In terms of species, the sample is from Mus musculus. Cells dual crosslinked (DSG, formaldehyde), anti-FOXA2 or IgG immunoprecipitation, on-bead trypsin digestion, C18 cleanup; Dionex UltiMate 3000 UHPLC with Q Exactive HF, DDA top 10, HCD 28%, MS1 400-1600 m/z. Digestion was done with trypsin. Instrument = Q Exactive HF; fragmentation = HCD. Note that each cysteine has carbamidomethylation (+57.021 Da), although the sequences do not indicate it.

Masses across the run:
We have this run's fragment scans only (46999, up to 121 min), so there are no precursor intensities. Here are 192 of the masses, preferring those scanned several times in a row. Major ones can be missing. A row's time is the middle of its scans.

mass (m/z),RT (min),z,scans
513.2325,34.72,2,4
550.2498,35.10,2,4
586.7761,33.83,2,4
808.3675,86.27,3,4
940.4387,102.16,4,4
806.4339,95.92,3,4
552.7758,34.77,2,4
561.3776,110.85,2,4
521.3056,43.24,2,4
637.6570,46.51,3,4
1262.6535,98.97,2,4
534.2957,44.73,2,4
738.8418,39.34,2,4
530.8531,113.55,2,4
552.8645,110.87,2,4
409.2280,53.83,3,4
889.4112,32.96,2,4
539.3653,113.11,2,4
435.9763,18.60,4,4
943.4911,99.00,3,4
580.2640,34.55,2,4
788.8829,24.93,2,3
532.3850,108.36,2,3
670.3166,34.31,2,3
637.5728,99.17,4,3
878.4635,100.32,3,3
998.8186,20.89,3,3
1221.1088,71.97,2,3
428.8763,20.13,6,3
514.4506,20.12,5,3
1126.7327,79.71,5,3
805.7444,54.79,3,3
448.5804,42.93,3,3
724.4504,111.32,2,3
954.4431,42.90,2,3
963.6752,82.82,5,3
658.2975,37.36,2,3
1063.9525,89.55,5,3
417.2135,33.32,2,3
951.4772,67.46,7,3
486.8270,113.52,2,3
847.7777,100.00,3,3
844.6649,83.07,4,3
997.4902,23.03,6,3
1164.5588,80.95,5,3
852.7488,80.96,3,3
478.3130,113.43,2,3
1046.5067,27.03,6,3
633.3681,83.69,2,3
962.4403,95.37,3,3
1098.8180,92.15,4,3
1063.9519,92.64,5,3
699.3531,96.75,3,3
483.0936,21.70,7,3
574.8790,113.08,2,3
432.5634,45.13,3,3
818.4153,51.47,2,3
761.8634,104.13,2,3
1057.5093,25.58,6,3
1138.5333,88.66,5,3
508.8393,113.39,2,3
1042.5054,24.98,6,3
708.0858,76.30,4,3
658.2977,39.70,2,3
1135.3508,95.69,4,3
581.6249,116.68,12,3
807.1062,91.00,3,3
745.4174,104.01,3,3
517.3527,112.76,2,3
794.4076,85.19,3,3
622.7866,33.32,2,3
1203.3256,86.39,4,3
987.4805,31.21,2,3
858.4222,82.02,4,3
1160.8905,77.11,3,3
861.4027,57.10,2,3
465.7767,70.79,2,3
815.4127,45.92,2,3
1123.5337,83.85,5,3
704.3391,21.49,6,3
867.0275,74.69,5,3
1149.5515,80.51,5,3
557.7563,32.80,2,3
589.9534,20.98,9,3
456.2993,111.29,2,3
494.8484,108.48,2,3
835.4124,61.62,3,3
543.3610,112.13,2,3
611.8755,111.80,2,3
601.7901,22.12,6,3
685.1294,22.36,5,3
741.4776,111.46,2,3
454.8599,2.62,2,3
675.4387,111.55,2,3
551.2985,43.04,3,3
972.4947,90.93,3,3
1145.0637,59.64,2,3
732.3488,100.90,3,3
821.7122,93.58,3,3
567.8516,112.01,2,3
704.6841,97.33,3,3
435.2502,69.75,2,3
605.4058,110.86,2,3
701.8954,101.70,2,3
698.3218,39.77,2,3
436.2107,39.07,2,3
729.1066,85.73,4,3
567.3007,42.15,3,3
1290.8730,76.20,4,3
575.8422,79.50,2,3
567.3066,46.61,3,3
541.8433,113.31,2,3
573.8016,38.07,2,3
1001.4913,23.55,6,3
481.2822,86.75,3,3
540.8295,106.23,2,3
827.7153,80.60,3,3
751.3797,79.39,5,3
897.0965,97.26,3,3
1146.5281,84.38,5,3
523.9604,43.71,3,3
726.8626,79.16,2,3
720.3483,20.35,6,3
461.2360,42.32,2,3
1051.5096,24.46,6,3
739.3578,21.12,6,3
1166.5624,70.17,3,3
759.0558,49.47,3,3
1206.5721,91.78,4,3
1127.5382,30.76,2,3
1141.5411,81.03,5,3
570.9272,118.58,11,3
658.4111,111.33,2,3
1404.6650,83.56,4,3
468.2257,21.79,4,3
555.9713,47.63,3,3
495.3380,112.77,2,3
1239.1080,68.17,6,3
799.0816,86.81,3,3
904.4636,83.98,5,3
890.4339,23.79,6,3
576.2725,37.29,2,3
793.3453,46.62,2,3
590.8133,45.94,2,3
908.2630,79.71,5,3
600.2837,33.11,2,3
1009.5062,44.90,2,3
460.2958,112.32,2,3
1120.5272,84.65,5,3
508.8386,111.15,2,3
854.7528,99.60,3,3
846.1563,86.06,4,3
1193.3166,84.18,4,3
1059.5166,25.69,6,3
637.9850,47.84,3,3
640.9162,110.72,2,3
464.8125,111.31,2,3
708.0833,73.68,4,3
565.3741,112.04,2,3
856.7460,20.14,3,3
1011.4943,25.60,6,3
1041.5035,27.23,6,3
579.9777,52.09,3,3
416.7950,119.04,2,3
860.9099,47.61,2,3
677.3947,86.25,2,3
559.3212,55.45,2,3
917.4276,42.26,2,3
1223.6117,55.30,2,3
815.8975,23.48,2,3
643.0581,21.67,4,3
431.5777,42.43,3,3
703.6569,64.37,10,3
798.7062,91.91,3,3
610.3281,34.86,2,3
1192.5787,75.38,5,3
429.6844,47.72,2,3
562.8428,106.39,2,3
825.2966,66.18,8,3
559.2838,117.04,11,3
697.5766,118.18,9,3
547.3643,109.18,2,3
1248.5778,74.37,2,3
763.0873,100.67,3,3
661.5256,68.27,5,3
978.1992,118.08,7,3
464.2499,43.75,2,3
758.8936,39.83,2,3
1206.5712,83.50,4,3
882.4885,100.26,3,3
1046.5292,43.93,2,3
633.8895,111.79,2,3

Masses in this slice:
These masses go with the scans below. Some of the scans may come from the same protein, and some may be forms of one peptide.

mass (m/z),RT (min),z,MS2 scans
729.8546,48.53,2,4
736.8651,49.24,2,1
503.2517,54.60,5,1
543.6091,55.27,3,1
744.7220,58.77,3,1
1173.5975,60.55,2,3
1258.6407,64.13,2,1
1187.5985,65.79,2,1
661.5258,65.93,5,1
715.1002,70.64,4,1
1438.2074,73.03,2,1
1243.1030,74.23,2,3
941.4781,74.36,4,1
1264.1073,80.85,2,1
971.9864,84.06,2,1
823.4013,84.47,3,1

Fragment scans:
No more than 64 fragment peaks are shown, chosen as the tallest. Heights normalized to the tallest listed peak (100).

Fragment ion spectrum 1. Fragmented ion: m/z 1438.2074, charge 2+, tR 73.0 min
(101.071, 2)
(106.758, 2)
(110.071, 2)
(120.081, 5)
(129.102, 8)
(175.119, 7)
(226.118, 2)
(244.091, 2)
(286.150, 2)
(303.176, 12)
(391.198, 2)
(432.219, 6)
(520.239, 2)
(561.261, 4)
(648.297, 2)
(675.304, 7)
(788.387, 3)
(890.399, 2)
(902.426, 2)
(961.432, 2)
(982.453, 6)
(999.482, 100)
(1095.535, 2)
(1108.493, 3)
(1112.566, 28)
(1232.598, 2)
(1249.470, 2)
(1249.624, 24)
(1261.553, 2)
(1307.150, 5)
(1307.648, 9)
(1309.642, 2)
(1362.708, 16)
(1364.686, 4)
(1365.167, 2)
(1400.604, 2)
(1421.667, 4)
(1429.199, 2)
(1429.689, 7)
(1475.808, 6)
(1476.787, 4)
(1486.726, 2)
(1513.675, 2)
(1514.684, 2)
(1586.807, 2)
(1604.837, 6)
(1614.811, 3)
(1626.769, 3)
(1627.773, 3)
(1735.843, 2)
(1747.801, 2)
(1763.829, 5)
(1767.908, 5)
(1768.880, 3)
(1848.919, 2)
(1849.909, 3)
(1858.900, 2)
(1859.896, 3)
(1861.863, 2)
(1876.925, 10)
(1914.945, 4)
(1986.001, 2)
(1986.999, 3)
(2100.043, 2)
Top hit: FN[Deamidated]KEQQNAFYEILHLPNLNEEQR
Reliability: 95%
Source protein: Immunoglobulin G-binding protein A (spa, P38507, Staphylococcus aureus), a common contaminant
Identified fragments: 101.071 = Q immonium; 110.071 = H immonium; 120.081 = F immonium; 175.119 = y1; 244.091 = internal-NE; 286.150 = y2-NH3; 303.176 = y2; 391.198 = b3; 432.219 = y3; 520.239 = b4; 561.261 = y4; 648.297 = b5; 675.304 = y5; 788.387 = y6; 890.399 = b7; 902.426 = y7; 961.432 = b8; 982.453 = y8-NH3; 999.482 = y8; 1095.535 = y9-NH3; 1108.493 = b9; 1112.566 = y9; 1232.598 = y10-NH3; 1249.624 = y10; 1307.150 = y21 2+; 1307.648 = y21 2+ isotope; 1362.708 = y11; 1400.604 = b11; 1429.199 = prec-H2O 2+; 1429.689 = prec-NH3 2+; 1604.837 = y13; 1626.769 = b13; 1627.773 = b13 isotope; 1735.843 = a14; 1763.829 = b14; 1767.908 = y14; 1848.919 = a15; 1849.909 = a15 isotope; 1858.900 = b15-H2O; 1859.896 = b15-NH3; 1876.925 = b15; 1986.001 = y16; 1986.999 = y16 isotope; 2100.043 = y17

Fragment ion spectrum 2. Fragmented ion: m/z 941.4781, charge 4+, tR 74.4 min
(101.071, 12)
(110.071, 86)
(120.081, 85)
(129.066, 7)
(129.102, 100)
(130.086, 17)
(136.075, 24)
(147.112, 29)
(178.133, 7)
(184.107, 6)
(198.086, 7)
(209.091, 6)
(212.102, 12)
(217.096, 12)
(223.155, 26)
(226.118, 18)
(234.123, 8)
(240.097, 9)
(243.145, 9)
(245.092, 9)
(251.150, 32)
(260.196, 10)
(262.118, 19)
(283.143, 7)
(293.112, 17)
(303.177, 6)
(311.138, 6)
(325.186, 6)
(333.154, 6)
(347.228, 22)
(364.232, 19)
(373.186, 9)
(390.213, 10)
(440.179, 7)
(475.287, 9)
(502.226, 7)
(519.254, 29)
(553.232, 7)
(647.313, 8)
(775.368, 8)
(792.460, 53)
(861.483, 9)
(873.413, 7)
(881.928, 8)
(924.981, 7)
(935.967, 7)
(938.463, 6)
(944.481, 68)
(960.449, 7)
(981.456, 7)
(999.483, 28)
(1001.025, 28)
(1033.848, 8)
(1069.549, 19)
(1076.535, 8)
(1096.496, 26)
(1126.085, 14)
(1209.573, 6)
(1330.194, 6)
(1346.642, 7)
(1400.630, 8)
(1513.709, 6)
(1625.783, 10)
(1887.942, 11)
Top hit: FNKEQQNAFYEILHLPNLNEEQRN[Deamidated]GFIQSLK
Reliability: 85%
Competing matches: FNKEQQNAFYEILHLPN[Deamidated]LNEEQRNGFIQSLK - 5%; FNKEQQNAFYEILHLPNLN[Deamidated]EEQRNGFIQSLK - 5%
These differ only in where the modification sits.
Source protein: Immunoglobulin G-binding protein A (spa, P38507, Staphylococcus aureus), a common contaminant
Identified fragments (top candidate): 101.071 = Q immonium; 110.071 = H immonium; 120.081 = F immonium; 129.102 = y1-H2O; 130.086 = y1-NH3; 136.075 = Y immonium; 147.112 = y1; 184.107 = internal-PN-CO; 212.102 = internal-PN; 223.155 = internal-LH-CO; 234.123 = a2; 243.145 = internal-NK; 245.092 = b2-NH3; 251.150 = internal-LH; 260.196 = y2; 262.118 = b2; 283.143 = internal-FY-CO; 293.112 = internal-YE; 311.138 = internal-FY; 325.186 = internal-LPN; 333.154 = internal-NAF; 347.228 = y3; 364.232 = internal-ILH; 373.186 = b3-NH3; 390.213 = b3; 440.179 = internal-FYE; 475.287 = y4; 502.226 = b4-NH3; 519.254 = b4; 647.313 = b5; 775.368 = b6; 792.460 = y7; 873.413 = b14-NH3 2+; 881.928 = b14 2+; 935.967 = y16-NH3 2+; 938.463 = b15 2+; 944.481 = y16 2+; 960.449 = b8; 1001.025 = y17 2+; 1069.549 = y18 2+; 1126.085 = y19 2+; 1625.783 = b13; 1887.942 = y16

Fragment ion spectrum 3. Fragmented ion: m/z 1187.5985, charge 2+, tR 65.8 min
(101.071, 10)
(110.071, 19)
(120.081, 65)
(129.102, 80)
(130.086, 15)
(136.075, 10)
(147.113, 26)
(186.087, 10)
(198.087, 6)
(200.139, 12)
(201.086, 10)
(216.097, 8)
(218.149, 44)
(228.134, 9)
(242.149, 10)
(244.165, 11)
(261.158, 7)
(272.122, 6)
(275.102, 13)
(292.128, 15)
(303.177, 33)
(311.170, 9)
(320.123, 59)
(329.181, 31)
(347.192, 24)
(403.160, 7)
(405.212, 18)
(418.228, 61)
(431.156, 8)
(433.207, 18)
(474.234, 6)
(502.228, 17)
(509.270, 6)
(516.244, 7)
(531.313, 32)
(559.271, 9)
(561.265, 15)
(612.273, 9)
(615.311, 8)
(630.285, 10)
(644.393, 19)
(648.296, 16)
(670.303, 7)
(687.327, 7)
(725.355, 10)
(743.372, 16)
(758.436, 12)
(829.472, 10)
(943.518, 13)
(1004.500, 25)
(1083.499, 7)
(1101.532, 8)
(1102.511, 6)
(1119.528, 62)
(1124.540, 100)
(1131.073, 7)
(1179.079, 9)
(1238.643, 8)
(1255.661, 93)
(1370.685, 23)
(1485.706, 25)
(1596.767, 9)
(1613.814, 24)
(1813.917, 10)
Top hit: NGFIQSLKDDPSQS[Formyl]ANLLAEAK
Reliability: 15%
Competing matches: NGFIQSLKDDPS[Formyl]QSANLLAEAK - 10%; NGFIQSLK[Formyl]DDPSQSANLLAEAK - 10%; none of these - 65%
These differ only in where the modification sits.
Source protein: Immunoglobulin G-binding protein A (spa, P38507, Staphylococcus aureus), a common contaminant, if the peptide is right
Identified fragments (top candidate): 101.071 = Q immonium; 120.081 = F immonium; 129.102 = y1-H2O; 130.086 = y1-NH3; 147.113 = y1; 200.139 = y2-H2O; 218.149 = y2; 272.122 = internal-AEA; 329.181 = y3-H2O; 347.192 = y3; 418.228 = y4; 531.313 = y5; 630.285 = b6-NH3; 644.393 = y6; 743.372 = b7-NH3; 758.436 = y7; 829.472 = y8; 1179.079 = prec-NH3 2+; 1238.643 = y12-H2O; 1596.767 = y15-H2O

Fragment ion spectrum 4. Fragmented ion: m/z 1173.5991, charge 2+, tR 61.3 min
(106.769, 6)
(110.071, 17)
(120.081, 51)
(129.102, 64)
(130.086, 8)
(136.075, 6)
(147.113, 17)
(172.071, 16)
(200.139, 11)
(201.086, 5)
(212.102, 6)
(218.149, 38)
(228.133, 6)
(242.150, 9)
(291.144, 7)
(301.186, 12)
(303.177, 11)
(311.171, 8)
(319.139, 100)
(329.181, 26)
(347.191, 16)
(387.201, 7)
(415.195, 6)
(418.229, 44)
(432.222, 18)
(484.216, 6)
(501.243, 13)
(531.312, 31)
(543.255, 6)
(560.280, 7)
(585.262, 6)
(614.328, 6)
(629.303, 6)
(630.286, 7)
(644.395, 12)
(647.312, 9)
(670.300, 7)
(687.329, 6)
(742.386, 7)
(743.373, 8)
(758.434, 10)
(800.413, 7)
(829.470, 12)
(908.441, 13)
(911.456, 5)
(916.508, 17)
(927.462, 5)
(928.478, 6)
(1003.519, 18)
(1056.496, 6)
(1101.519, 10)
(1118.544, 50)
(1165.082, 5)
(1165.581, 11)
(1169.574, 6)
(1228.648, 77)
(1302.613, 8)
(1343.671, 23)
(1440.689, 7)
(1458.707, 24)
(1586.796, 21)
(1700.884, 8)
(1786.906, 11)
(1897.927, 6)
Top hit: NGFIQSLKDDPSQSANLLAEAK
Reliability: 99%
Source protein: Immunoglobulin G-binding protein A (spa, P38507, Staphylococcus aureus), a common contaminant
Identified fragments: 120.081 = F immonium; 129.102 = y1-H2O; 130.086 = y1-NH3; 147.113 = y1; 172.071 = b2; 200.139 = y2-H2O; 201.086 = internal-AE; 218.149 = y2; 228.133 = internal-NL; 242.150 = internal-IQ; 291.144 = a3; 319.139 = b3; 329.181 = y3-H2O; 347.191 = y3; 415.195 = b4-NH3; 418.229 = y4; 432.222 = b4; 531.312 = y5; 543.255 = b5-NH3; 560.280 = b5; 585.262 = internal-PSQSAN; 629.303 = b6-H2O; 630.286 = b6-NH3; 644.395 = y6; 647.312 = b6; 742.386 = b7-H2O; 743.373 = b7-NH3; 758.434 = y7; 829.470 = y8; 908.441 = b17 2+; 916.508 = y9; 1003.519 = b9; 1101.519 = b10-NH3; 1118.544 = b10; 1165.082 = prec-NH3 2+; 1165.581 = prec-NH3 2+ isotope; 1228.648 = y12; 1343.671 = y13; 1440.689 = y14-H2O; 1458.707 = y14; 1586.796 = y15; 1786.906 = y17; 1897.927 = y18-NH3

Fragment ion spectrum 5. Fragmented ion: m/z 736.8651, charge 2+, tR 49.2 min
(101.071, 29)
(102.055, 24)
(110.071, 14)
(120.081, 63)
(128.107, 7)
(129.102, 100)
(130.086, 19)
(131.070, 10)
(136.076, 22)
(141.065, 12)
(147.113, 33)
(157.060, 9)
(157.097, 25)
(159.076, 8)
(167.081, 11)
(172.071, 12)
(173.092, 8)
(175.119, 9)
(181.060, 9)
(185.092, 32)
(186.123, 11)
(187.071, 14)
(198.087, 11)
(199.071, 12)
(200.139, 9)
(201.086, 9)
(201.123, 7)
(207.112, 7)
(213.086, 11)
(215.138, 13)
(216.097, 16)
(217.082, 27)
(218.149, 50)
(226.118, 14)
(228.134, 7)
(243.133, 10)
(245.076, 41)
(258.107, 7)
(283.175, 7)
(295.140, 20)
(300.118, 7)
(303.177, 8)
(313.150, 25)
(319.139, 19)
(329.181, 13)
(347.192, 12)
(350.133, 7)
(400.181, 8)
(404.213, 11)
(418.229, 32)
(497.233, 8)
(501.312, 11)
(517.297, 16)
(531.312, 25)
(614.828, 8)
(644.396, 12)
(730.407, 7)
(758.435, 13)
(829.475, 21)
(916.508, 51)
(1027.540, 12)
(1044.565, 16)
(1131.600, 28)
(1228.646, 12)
Top hit: not identified

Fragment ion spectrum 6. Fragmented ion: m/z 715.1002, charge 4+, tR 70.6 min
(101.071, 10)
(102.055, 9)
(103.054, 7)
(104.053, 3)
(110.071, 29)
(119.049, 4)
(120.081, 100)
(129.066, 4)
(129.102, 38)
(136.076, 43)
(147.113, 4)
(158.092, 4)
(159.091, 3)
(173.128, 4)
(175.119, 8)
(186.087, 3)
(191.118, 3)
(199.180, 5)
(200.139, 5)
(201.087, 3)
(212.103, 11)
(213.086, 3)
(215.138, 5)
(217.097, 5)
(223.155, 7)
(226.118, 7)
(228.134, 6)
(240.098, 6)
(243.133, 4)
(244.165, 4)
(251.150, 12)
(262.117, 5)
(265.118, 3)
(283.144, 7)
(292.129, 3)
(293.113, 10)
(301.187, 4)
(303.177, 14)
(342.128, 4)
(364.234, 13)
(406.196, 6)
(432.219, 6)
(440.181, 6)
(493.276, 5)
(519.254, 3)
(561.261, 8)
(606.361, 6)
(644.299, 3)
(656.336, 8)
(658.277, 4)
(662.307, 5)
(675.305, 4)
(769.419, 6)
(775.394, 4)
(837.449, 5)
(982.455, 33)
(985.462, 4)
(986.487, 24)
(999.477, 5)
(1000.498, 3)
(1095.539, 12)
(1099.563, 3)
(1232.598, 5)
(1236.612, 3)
Top hit: no reliable match

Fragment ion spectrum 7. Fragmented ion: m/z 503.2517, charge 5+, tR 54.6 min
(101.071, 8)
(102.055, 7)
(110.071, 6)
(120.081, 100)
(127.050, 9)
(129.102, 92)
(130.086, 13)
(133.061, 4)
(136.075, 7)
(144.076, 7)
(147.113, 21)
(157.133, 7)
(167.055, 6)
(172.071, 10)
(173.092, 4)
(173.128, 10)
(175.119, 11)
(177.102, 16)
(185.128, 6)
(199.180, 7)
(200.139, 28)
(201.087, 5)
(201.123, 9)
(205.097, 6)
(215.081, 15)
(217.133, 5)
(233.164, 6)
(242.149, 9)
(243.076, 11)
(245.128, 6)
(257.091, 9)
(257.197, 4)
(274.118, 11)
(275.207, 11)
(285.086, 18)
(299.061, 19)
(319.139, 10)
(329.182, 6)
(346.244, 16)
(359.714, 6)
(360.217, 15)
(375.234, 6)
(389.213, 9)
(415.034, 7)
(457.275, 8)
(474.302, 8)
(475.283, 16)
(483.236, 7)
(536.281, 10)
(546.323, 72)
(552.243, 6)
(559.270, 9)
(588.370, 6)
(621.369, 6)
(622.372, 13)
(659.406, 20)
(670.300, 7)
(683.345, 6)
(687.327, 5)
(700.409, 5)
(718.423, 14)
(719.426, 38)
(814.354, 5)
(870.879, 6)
Top hit: NGFIQSLKDDPSQSANLLAEAKK, carrying a calcium ion in place of two protons (+37.947 Da) at an undetermined site
Reliability: 40%
Competing matches: none of these - 60%
Source protein: Immunoglobulin G-binding protein A (spa, P38507, Staphylococcus aureus), a common contaminant, if the peptide is right
Identified fragments: 101.071 = Q immonium; 102.055 = E immonium; 120.081 = F immonium; 129.102 = y1-H2O; 130.086 = y1-NH3; 144.076 = a2; 147.113 = y1; 172.071 = b2; 257.197 = y2-H2O; 275.207 = y2; 319.139 = b3; 329.182 = internal-IQS; 346.244 = y3; 457.275 = y4-H2O; 475.283 = y4; 546.323 = y5; 659.406 = y6; 870.879 = b16 2+

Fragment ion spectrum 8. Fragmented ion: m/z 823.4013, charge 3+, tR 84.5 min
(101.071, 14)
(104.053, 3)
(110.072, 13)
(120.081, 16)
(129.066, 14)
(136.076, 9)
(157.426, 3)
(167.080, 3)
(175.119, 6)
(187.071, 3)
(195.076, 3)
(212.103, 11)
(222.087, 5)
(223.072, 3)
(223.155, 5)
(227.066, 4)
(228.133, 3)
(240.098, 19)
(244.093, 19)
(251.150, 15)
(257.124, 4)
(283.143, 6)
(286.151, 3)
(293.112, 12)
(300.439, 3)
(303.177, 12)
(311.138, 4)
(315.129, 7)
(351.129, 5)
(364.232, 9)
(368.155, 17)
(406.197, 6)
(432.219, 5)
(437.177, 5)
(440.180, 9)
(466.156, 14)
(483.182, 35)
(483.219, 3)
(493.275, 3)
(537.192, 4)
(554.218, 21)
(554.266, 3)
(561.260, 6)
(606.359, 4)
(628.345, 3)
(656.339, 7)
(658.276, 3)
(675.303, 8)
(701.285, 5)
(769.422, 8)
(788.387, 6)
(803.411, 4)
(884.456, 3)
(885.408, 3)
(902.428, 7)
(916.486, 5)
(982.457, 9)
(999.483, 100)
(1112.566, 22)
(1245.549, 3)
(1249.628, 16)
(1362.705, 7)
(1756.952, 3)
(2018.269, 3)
Top hit: EQQN[Ammonia-loss]AFYEILHLPNLNEEQR
Reliability: 40%
Competing matches: EQQ[Ammonia-loss]NAFYEILHLPNLNEEQR - 20%; EQ[Ammonia-loss]QNAFYEILHLPNLNEEQR - 10%; none of these - 30%
These differ only in where the modification sits.
Source protein: Immunoglobulin G-binding protein A (spa, P38507, Staphylococcus aureus), a common contaminant, if the peptide is right
Identified fragments (top candidate): 101.071 = Q immonium; 110.072 = H immonium; 120.081 = F immonium; 136.076 = Y immonium; 175.119 = y1; 212.103 = internal-PN; 223.155 = internal-LH-CO; 228.133 = internal-NL; 240.098 = b2-H2O; 244.093 = internal-NE; 251.150 = internal-LH; 257.124 = internal-QQ; 283.143 = internal-FY-CO; 286.151 = y2-NH3; 293.112 = internal-YE; 303.177 = y2; 311.138 = internal-FY; 364.232 = internal-ILH; 368.155 = b3-H2O; 406.197 = internal-YEI; 432.219 = y3; 440.180 = internal-FYE; 466.156 = b4-NH3; 483.182 = b4; 493.275 = internal-EILH; 537.192 = b5-NH3; 554.218 = b5; 561.260 = y4; 658.276 = y5-NH3; 675.303 = y5; 701.285 = b6; 788.387 = y6; 884.456 = y14 2+; 885.408 = y7-NH3; 902.428 = y7; 982.457 = y8-NH3; 999.483 = y8; 1112.566 = y9; 1249.628 = y10; 1362.705 = y11

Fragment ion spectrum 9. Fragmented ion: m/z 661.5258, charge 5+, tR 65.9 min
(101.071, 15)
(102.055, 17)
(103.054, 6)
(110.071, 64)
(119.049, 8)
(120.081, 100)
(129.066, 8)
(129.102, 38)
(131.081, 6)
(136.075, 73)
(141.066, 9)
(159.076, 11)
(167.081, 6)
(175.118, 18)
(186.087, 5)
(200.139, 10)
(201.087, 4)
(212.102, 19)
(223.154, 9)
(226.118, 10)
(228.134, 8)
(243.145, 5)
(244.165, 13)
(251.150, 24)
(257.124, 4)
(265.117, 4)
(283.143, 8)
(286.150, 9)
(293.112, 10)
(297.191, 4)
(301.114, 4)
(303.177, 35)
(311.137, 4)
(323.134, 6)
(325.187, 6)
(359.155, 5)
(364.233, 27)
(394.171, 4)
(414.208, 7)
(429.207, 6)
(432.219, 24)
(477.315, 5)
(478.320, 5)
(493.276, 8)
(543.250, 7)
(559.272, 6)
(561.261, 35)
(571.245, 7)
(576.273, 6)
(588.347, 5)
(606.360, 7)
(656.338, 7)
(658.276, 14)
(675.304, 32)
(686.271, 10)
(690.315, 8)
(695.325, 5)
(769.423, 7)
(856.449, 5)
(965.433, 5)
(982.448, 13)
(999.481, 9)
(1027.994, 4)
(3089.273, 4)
Compared with scan 1, this peptide measures about 428.19 Da heavier. The peaks in common include that scan's y1, y2, y3, y4, y5 and y8.
Top hit: ADNKFNKEQQN[Deamidated]AFYEILHLPNLNEEQR
Reliability: 65%
Competing matches: ADNKFNKEQQ[Deamidated]NAFYEILHLPNLNEEQR - 10%; ADNKFNKEQ[Deamidated]QNAFYEILHLPNLNEEQR - 10%; none of these - 15%
These differ only in where the modification sits.
Source protein: Immunoglobulin G-binding protein A (spa, P38507, Staphylococcus aureus), a common contaminant
Identified fragments (top candidate): 101.071 = Q immonium; 102.055 = E immonium; 110.071 = H immonium; 120.081 = F immonium; 136.075 = Y immonium; 159.076 = a2; 175.118 = y1; 200.139 = internal-NL-CO; 212.102 = internal-PN; 223.154 = internal-LH-CO; 228.134 = internal-NL; 243.145 = internal-NK; 251.150 = internal-LH; 257.124 = internal-QQ; 265.117 = internal-YE-CO; 283.143 = internal-FY-CO; 286.150 = y2-NH3; 293.112 = internal-YE; 301.114 = b3; 303.177 = y2; 311.137 = internal-FY; 325.187 = internal-LPN; 364.233 = internal-ILH; 414.208 = y3-H2O; 429.207 = b4; 432.219 = y3; 477.315 = internal-ILHL; 493.276 = internal-EILH; 543.250 = y4-H2O; 561.261 = y4; 576.273 = b5; 658.276 = y5-NH3; 675.304 = y5; 690.315 = b6; 695.325 = b12 2+; 982.448 = y8-NH3; 999.481 = y8; 1027.994 = b17 2+

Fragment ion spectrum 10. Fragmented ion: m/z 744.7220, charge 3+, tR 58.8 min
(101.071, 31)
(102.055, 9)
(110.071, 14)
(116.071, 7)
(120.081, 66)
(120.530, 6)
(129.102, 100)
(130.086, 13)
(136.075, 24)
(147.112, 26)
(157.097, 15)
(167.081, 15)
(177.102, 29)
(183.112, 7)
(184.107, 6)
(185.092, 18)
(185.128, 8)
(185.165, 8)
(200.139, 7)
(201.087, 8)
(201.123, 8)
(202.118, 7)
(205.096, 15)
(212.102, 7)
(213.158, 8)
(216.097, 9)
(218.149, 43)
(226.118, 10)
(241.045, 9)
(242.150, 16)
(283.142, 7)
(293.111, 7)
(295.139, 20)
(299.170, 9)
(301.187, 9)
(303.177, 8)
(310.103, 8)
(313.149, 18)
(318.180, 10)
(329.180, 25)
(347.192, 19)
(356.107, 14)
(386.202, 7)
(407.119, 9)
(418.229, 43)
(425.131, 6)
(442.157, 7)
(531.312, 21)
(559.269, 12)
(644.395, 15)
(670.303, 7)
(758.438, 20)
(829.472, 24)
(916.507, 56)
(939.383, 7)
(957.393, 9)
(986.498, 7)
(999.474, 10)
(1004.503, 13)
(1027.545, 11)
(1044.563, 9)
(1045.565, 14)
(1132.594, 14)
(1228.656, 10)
Against scan 4, this peptide measures about 114.04 Da lighter. Recurring here: that scan's y3, y4, y5, y6, y7, y8, y9 and y12. Moved by the same mass: scan 4's b3 to 205.096 (b2 here), b4 to 318.180 (b3 here), b10 to 1004.503 (b9 here).
Top hit: GFIQSLKDDPSQSANLLAEAK
Reliability: 99%
Source protein: Immunoglobulin G-binding protein A (spa, P38507, Staphylococcus aureus), a common contaminant
Identified fragments: 101.071 = Q immonium; 102.055 = E immonium; 120.081 = F immonium; 129.102 = y1-H2O; 130.086 = y1-NH3; 147.112 = y1; 157.097 = internal-PS-CO; 167.081 = internal-PS-H2O; 177.102 = a2; 185.092 = internal-PS; 185.128 = internal-LA; 200.139 = y2-H2O; 201.087 = internal-AE; 201.123 = y2-NH3; 205.096 = b2; 216.097 = internal-QS; 218.149 = y2; 242.150 = internal-IQ; 295.139 = internal-PSQ-H2O; 299.170 = internal-ANL; 313.149 = internal-PSQ; 318.180 = b3; 329.180 = y3-H2O; 347.192 = y3; 386.202 = internal-SANL; 418.229 = y4; 531.312 = y5; 644.395 = y6; 758.438 = y7; 829.472 = y8; 916.507 = y9; 986.498 = b9-H2O; 1004.503 = b9; 1027.545 = y10-NH3; 1044.563 = y10; 1228.656 = y12

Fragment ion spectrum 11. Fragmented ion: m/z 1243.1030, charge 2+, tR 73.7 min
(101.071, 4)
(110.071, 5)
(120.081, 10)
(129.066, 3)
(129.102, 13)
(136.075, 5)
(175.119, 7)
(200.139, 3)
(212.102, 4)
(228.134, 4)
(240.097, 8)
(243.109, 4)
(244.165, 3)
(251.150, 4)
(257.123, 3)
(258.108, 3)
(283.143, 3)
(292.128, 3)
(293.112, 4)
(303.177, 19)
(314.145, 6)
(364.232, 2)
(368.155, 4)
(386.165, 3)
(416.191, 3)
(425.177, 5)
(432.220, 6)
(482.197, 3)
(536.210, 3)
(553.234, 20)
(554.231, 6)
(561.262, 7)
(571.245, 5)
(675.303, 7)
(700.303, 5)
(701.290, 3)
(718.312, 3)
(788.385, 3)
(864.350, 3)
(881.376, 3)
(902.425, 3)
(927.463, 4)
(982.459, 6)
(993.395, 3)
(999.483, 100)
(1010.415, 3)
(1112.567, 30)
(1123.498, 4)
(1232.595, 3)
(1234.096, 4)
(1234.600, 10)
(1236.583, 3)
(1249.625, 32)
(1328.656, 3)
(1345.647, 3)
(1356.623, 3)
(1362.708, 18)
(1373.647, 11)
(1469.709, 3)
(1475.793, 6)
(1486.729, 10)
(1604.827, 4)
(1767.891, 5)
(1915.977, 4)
Compared with scan 1, the neutral mass is about 390.21 Da lighter. Shared peaks include scan 1's y6, y7, y8, y9, y10, y11, y13 and y14. Shifted by that mass: that scan's b11 to 1010.415 (b8 here), b13 to 1236.583 (b10 here), b14 to 1373.647 (b11 here), b15 to 1486.729 (b12 here).
Top hit: EQQNAFYEILHLPNLNEEQR
Reliability: 99%
Source protein: Immunoglobulin G-binding protein A (spa, P38507, Staphylococcus aureus), a common contaminant
Identified fragments: 101.071 = Q immonium; 110.071 = H immonium; 120.081 = F immonium; 136.075 = Y immonium; 175.119 = y1; 200.139 = internal-NL-CO; 212.102 = internal-PN; 228.134 = internal-NL; 240.097 = b2-H2O; 243.109 = internal-QN; 251.150 = internal-LH; 257.123 = internal-QQ; 258.108 = b2; 293.112 = internal-YE; 303.177 = y2; 314.145 = internal-QNA; 364.232 = internal-ILH; 368.155 = b3-H2O; 386.165 = b3; 432.220 = y3; 482.197 = b4-H2O; 553.234 = b5-H2O; 561.262 = y4; 571.245 = b5; 675.303 = y5; 700.303 = b6-H2O; 701.290 = b6-NH3; 718.312 = b6; 788.385 = y6; 864.350 = b7-NH3; 881.376 = b7; 902.425 = y7; 982.459 = y8-NH3; 993.395 = b8-NH3; 999.483 = y8; 1010.415 = b8; 1112.567 = y9; 1123.498 = b9; 1232.595 = y10-NH3; 1234.096 = prec-H2O 2+; 1234.600 = prec-NH3 2+; 1236.583 = b10; 1249.625 = y10; 1345.647 = a11; 1356.623 = b11-NH3; 1362.708 = y11; 1373.647 = b11; 1469.709 = b12-NH3; 1475.793 = y12; 1486.729 = b12; 1604.827 = y13; 1767.891 = y14

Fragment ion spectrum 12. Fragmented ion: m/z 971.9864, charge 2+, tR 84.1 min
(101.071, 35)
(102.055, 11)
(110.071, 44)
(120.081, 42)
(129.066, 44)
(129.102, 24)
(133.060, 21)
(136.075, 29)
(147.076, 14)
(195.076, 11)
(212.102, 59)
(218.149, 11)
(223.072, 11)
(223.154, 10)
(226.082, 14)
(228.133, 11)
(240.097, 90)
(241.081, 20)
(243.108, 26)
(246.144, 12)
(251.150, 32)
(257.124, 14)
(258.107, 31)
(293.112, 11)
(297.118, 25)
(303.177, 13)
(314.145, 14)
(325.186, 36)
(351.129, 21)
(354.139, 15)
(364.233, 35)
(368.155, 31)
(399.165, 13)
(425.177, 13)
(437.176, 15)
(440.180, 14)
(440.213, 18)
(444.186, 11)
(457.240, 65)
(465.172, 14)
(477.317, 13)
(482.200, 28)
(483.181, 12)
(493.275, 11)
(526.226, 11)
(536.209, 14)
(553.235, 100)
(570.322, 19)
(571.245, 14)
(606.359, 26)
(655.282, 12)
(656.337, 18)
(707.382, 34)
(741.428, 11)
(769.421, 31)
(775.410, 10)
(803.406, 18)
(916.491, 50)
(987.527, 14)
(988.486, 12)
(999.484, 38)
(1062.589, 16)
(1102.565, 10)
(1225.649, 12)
Relative to scan 11, the neutral mass is about 542.23 Da lighter. The peaks in common include scan 11's b2 and b5. Moved by the same mass: scan 11's y6 to 246.144 (y2 here), y8 to 457.240 (y4 here), y9 to 570.322 (y5 here), y10 to 707.382 (y6 here), y13 to 1062.589 (y9 here).
Top hit: EQQNAFYEILHLPNLN
Reliability: 99%
Source protein: Immunoglobulin G-binding protein A (spa, P38507, Staphylococcus aureus), a common contaminant
Identified fragments: 101.071 = Q immonium; 102.055 = a1; 110.071 = H immonium; 120.081 = F immonium; 133.060 = y1; 136.075 = Y immonium; 212.102 = internal-PN; 223.154 = internal-LH-CO; 228.133 = y2-H2O; 240.097 = b2-H2O; 241.081 = b2-NH3; 243.108 = internal-QN; 246.144 = y2; 251.150 = internal-LH; 257.124 = internal-QQ; 258.107 = b2; 293.112 = internal-YE; 314.145 = internal-QNA; 325.186 = internal-LPN; 364.233 = internal-ILH; 368.155 = b3-H2O; 440.180 = internal-FYE; 440.213 = y4-NH3; 457.240 = y4; 477.317 = internal-ILHL; 482.200 = b4-H2O; 483.181 = b4-NH3; 493.275 = internal-EILH; 553.235 = b5-H2O; 570.322 = y5; 571.245 = b5; 707.382 = y6; 1062.589 = y9; 1225.649 = y10

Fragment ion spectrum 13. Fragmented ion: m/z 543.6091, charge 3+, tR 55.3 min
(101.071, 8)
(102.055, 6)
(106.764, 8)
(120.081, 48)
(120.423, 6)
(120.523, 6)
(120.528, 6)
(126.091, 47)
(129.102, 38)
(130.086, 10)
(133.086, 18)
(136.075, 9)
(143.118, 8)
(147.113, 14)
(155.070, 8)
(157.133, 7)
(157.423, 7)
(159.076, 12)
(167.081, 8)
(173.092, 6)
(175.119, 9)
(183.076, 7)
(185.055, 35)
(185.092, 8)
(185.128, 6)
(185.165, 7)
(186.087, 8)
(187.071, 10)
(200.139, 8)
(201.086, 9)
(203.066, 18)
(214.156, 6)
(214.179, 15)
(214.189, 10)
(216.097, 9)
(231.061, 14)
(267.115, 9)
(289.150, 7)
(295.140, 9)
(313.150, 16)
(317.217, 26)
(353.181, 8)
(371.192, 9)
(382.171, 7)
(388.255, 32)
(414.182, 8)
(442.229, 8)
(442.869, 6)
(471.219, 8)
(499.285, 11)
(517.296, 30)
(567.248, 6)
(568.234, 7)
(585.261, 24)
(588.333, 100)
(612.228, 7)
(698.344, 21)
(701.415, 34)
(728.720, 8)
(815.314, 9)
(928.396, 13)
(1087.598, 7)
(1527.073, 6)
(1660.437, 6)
Top hit: DDPSQSANLLAEAK[Acetyl]K
Reliability: 90%
Source protein: Immunoglobulin G-binding protein A (spa, P38507, Staphylococcus aureus), a common contaminant
Identified fragments: 101.071 = Q immonium; 102.055 = E immonium; 126.091 = K(ac)-NH3 immonium; 129.102 = y1-H2O; 130.086 = y1-NH3; 143.118 = K(ac) immonium; 147.113 = y1; 203.066 = a2; 231.061 = b2; 295.140 = internal-PSQ-H2O; 313.150 = internal-PSQ; 317.217 = y2; 353.181 = internal-EAK[Acetyl]-H2O; 371.192 = internal-EAK[Acetyl]; 388.255 = y3; 442.229 = internal-AEAK[Acetyl]; 471.219 = internal-PSQSA; 499.285 = y4-H2O; 517.296 = y4; 585.261 = internal-PSQSAN; 588.333 = y5; 612.228 = b6-H2O; 701.415 = y6; 815.314 = b8; 928.396 = b9

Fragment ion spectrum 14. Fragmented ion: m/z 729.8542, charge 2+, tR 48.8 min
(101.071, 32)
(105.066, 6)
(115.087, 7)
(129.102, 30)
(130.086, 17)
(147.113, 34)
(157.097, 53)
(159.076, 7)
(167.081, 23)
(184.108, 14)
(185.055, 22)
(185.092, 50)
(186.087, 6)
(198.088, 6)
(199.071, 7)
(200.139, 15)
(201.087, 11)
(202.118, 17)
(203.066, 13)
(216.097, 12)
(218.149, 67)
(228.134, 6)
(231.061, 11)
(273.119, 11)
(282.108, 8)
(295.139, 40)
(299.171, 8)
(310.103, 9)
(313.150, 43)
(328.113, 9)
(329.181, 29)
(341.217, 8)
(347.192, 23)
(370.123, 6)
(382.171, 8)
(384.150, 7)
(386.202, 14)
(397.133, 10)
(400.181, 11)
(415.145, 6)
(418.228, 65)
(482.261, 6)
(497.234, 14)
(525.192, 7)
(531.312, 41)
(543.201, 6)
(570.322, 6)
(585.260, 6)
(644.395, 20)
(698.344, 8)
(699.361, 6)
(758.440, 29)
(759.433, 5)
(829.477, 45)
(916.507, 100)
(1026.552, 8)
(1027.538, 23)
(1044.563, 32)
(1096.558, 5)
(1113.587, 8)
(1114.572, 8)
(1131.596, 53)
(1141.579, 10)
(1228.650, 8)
Compared with scan 10, the neutral mass is about 773.45 Da lighter. Recurring here: that scan's y4, y5, y6, y7, y8, y9, y10 and y12.
Top hit: DDPSQSANLLAEAK
Reliability: 99%
Source protein: Immunoglobulin G-binding protein A (spa, P38507, Staphylococcus aureus), a common contaminant
Identified fragments: 101.071 = Q immonium; 129.102 = y1-H2O; 130.086 = y1-NH3; 147.113 = y1; 157.097 = internal-PS-CO; 159.076 = internal-SA; 167.081 = internal-PS-H2O; 185.092 = internal-PS; 186.087 = internal-AN; 198.088 = internal-SQ-H2O; 200.139 = y2-H2O; 201.087 = internal-AE; 203.066 = a2; 216.097 = internal-SQ; 218.149 = y2; 228.134 = internal-NL; 231.061 = b2; 273.119 = internal-SAN; 295.139 = internal-PSQ-H2O; 299.171 = internal-ANL; 310.103 = b3-H2O; 313.150 = internal-PSQ; 328.113 = b3; 329.181 = y3-H2O; 341.217 = internal-NLL; 347.192 = y3; 386.202 = internal-SANL; 397.133 = b4-H2O; 400.181 = internal-PSQS; 415.145 = b4; 418.228 = y4; 525.192 = b5-H2O; 531.312 = y5; 543.201 = b5; 585.260 = internal-PSQSAN; 644.395 = y6; 758.440 = y7; 829.477 = y8; 916.507 = y9; 1026.552 = y10-H2O; 1027.538 = y10-NH3; 1044.563 = y10; 1113.587 = y11-H2O; 1114.572 = y11-NH3; 1131.596 = y11; 1228.650 = y12

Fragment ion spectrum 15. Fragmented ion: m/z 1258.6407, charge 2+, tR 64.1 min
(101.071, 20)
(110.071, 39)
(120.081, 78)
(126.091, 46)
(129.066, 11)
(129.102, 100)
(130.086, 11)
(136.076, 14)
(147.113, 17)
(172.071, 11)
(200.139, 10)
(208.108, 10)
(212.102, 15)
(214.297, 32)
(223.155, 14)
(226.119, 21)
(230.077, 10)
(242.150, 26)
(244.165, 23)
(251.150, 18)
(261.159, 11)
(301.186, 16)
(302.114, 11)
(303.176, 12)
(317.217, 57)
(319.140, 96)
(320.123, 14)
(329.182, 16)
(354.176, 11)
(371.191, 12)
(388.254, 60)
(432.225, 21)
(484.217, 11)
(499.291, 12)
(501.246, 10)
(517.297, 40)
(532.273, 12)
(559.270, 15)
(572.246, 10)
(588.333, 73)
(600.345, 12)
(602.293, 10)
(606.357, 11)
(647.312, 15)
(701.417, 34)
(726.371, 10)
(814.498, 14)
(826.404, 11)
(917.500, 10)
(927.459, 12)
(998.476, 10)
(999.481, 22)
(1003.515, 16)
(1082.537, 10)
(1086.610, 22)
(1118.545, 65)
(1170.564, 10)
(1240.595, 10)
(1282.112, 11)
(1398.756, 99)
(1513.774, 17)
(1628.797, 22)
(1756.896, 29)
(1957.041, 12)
Relative to scan 13, this peptide measures about 887.46 Da heavier. The peaks in common include scan 13's y1, y2, y3, y4, y5 and y6. Moved by the same mass: that scan's b2 to 1118.545 (b10 here).
Top hit: NGFIQSLKDDPSQSANLLAEAK[Acetyl]K
Reliability: 90%
Source protein: Immunoglobulin G-binding protein A (spa, P38507, Staphylococcus aureus), a common contaminant
Identified fragments: 101.071 = Q immonium; 120.081 = F immonium; 126.091 = K(ac)-NH3 immonium; 129.102 = y1-H2O; 130.086 = y1-NH3; 147.113 = y1; 172.071 = b2; 242.150 = internal-IQ; 261.159 = internal-FI; 302.114 = b3-NH3; 317.217 = y2; 319.140 = b3; 329.182 = internal-IQS; 371.191 = internal-EAK[Acetyl]; 388.254 = y3; 432.225 = b4; 499.291 = y4-H2O; 517.297 = y4; 588.333 = y5; 647.312 = b6; 701.417 = y6; 814.498 = y7; 1003.515 = b9; 1086.610 = y10; 1118.545 = b10; 1398.756 = y13; 1513.774 = y14; 1628.797 = y15; 1756.896 = y16; 1957.041 = y18

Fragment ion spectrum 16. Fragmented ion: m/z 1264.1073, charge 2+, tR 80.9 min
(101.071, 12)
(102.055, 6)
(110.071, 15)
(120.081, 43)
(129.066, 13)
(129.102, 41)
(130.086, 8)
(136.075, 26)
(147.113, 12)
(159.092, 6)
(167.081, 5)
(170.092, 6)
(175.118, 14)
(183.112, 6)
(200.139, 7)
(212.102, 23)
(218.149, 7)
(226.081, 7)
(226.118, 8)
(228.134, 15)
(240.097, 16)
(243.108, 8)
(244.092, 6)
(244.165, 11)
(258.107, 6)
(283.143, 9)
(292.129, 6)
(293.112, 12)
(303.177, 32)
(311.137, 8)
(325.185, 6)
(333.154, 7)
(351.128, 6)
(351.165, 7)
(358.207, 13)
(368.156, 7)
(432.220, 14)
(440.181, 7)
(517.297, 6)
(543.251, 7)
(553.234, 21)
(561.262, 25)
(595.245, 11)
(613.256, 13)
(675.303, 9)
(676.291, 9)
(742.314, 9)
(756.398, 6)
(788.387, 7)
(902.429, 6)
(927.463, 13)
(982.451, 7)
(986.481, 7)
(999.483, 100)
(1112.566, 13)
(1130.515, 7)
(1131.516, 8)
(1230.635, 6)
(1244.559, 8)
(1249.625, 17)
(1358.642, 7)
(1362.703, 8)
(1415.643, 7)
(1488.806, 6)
Top hit: no reliable match

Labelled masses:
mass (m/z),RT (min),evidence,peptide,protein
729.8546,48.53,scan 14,DDPSQSANLLAEAK,"spa of Staphylococcus aureus, a contaminant"
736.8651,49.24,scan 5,not assigned,-
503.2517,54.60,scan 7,NGFIQSLKDDPSQSANLLAEAKK + a calcium ion in place of two protons (+37.947 Da) (site open) (only a guess),"spa of Staphylococcus aureus, a contaminant, if the peptide is right"
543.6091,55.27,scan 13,DDPSQSANLLAEAK[Acetyl]K,"spa of Staphylococcus aureus, a contaminant"
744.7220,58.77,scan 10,GFIQSLKDDPSQSANLLAEAK,"spa of Staphylococcus aureus, a contaminant"
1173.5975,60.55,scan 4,NGFIQSLKDDPSQSANLLAEAK,"spa of Staphylococcus aureus, a contaminant"
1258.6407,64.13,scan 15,NGFIQSLKDDPSQSANLLAEAK[Acetyl]K,"spa of Staphylococcus aureus, a contaminant"
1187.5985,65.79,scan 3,NGFIQSLKDDPSQS[Formyl]ANLLAEAK (only a guess),"spa of Staphylococcus aureus, a contaminant, if the peptide is right"
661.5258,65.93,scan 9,ADNKFNKEQQN[Deamidated]AFYEILHLPNLNEEQR (site uncertain),"spa of Staphylococcus aureus, a contaminant"
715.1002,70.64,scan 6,not assigned,-
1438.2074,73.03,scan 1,FN[Deamidated]KEQQNAFYEILHLPNLNEEQR,"spa of Staphylococcus aureus, a contaminant"
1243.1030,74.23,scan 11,EQQNAFYEILHLPNLNEEQR,"spa of Staphylococcus aureus, a contaminant"
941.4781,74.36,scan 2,FNKEQQNAFYEILHLPNLNEEQRN[Deamidated]GFIQSLK (site uncertain),"spa of Staphylococcus aureus, a contaminant"
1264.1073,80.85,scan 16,not assigned,-
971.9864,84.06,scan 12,EQQNAFYEILHLPNLN,"spa of Staphylococcus aureus, a contaminant"
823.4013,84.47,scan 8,EQQN[Ammonia-loss]AFYEILHLPNLNEEQR (only a guess),"spa of Staphylococcus aureus, a contaminant, if the peptide is right"

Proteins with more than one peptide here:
- Scans 1, 2, 4, 9, 10, 11, 12, 13, 14 and 15: 10 peptides of Immunoglobulin G-binding protein A (spa, P38507, Staphylococcus aureus), a common contaminant. These scans cover residues 181-203 and 212-246 of its 508 residues. Scans 3, 7 and 8 may belong here too.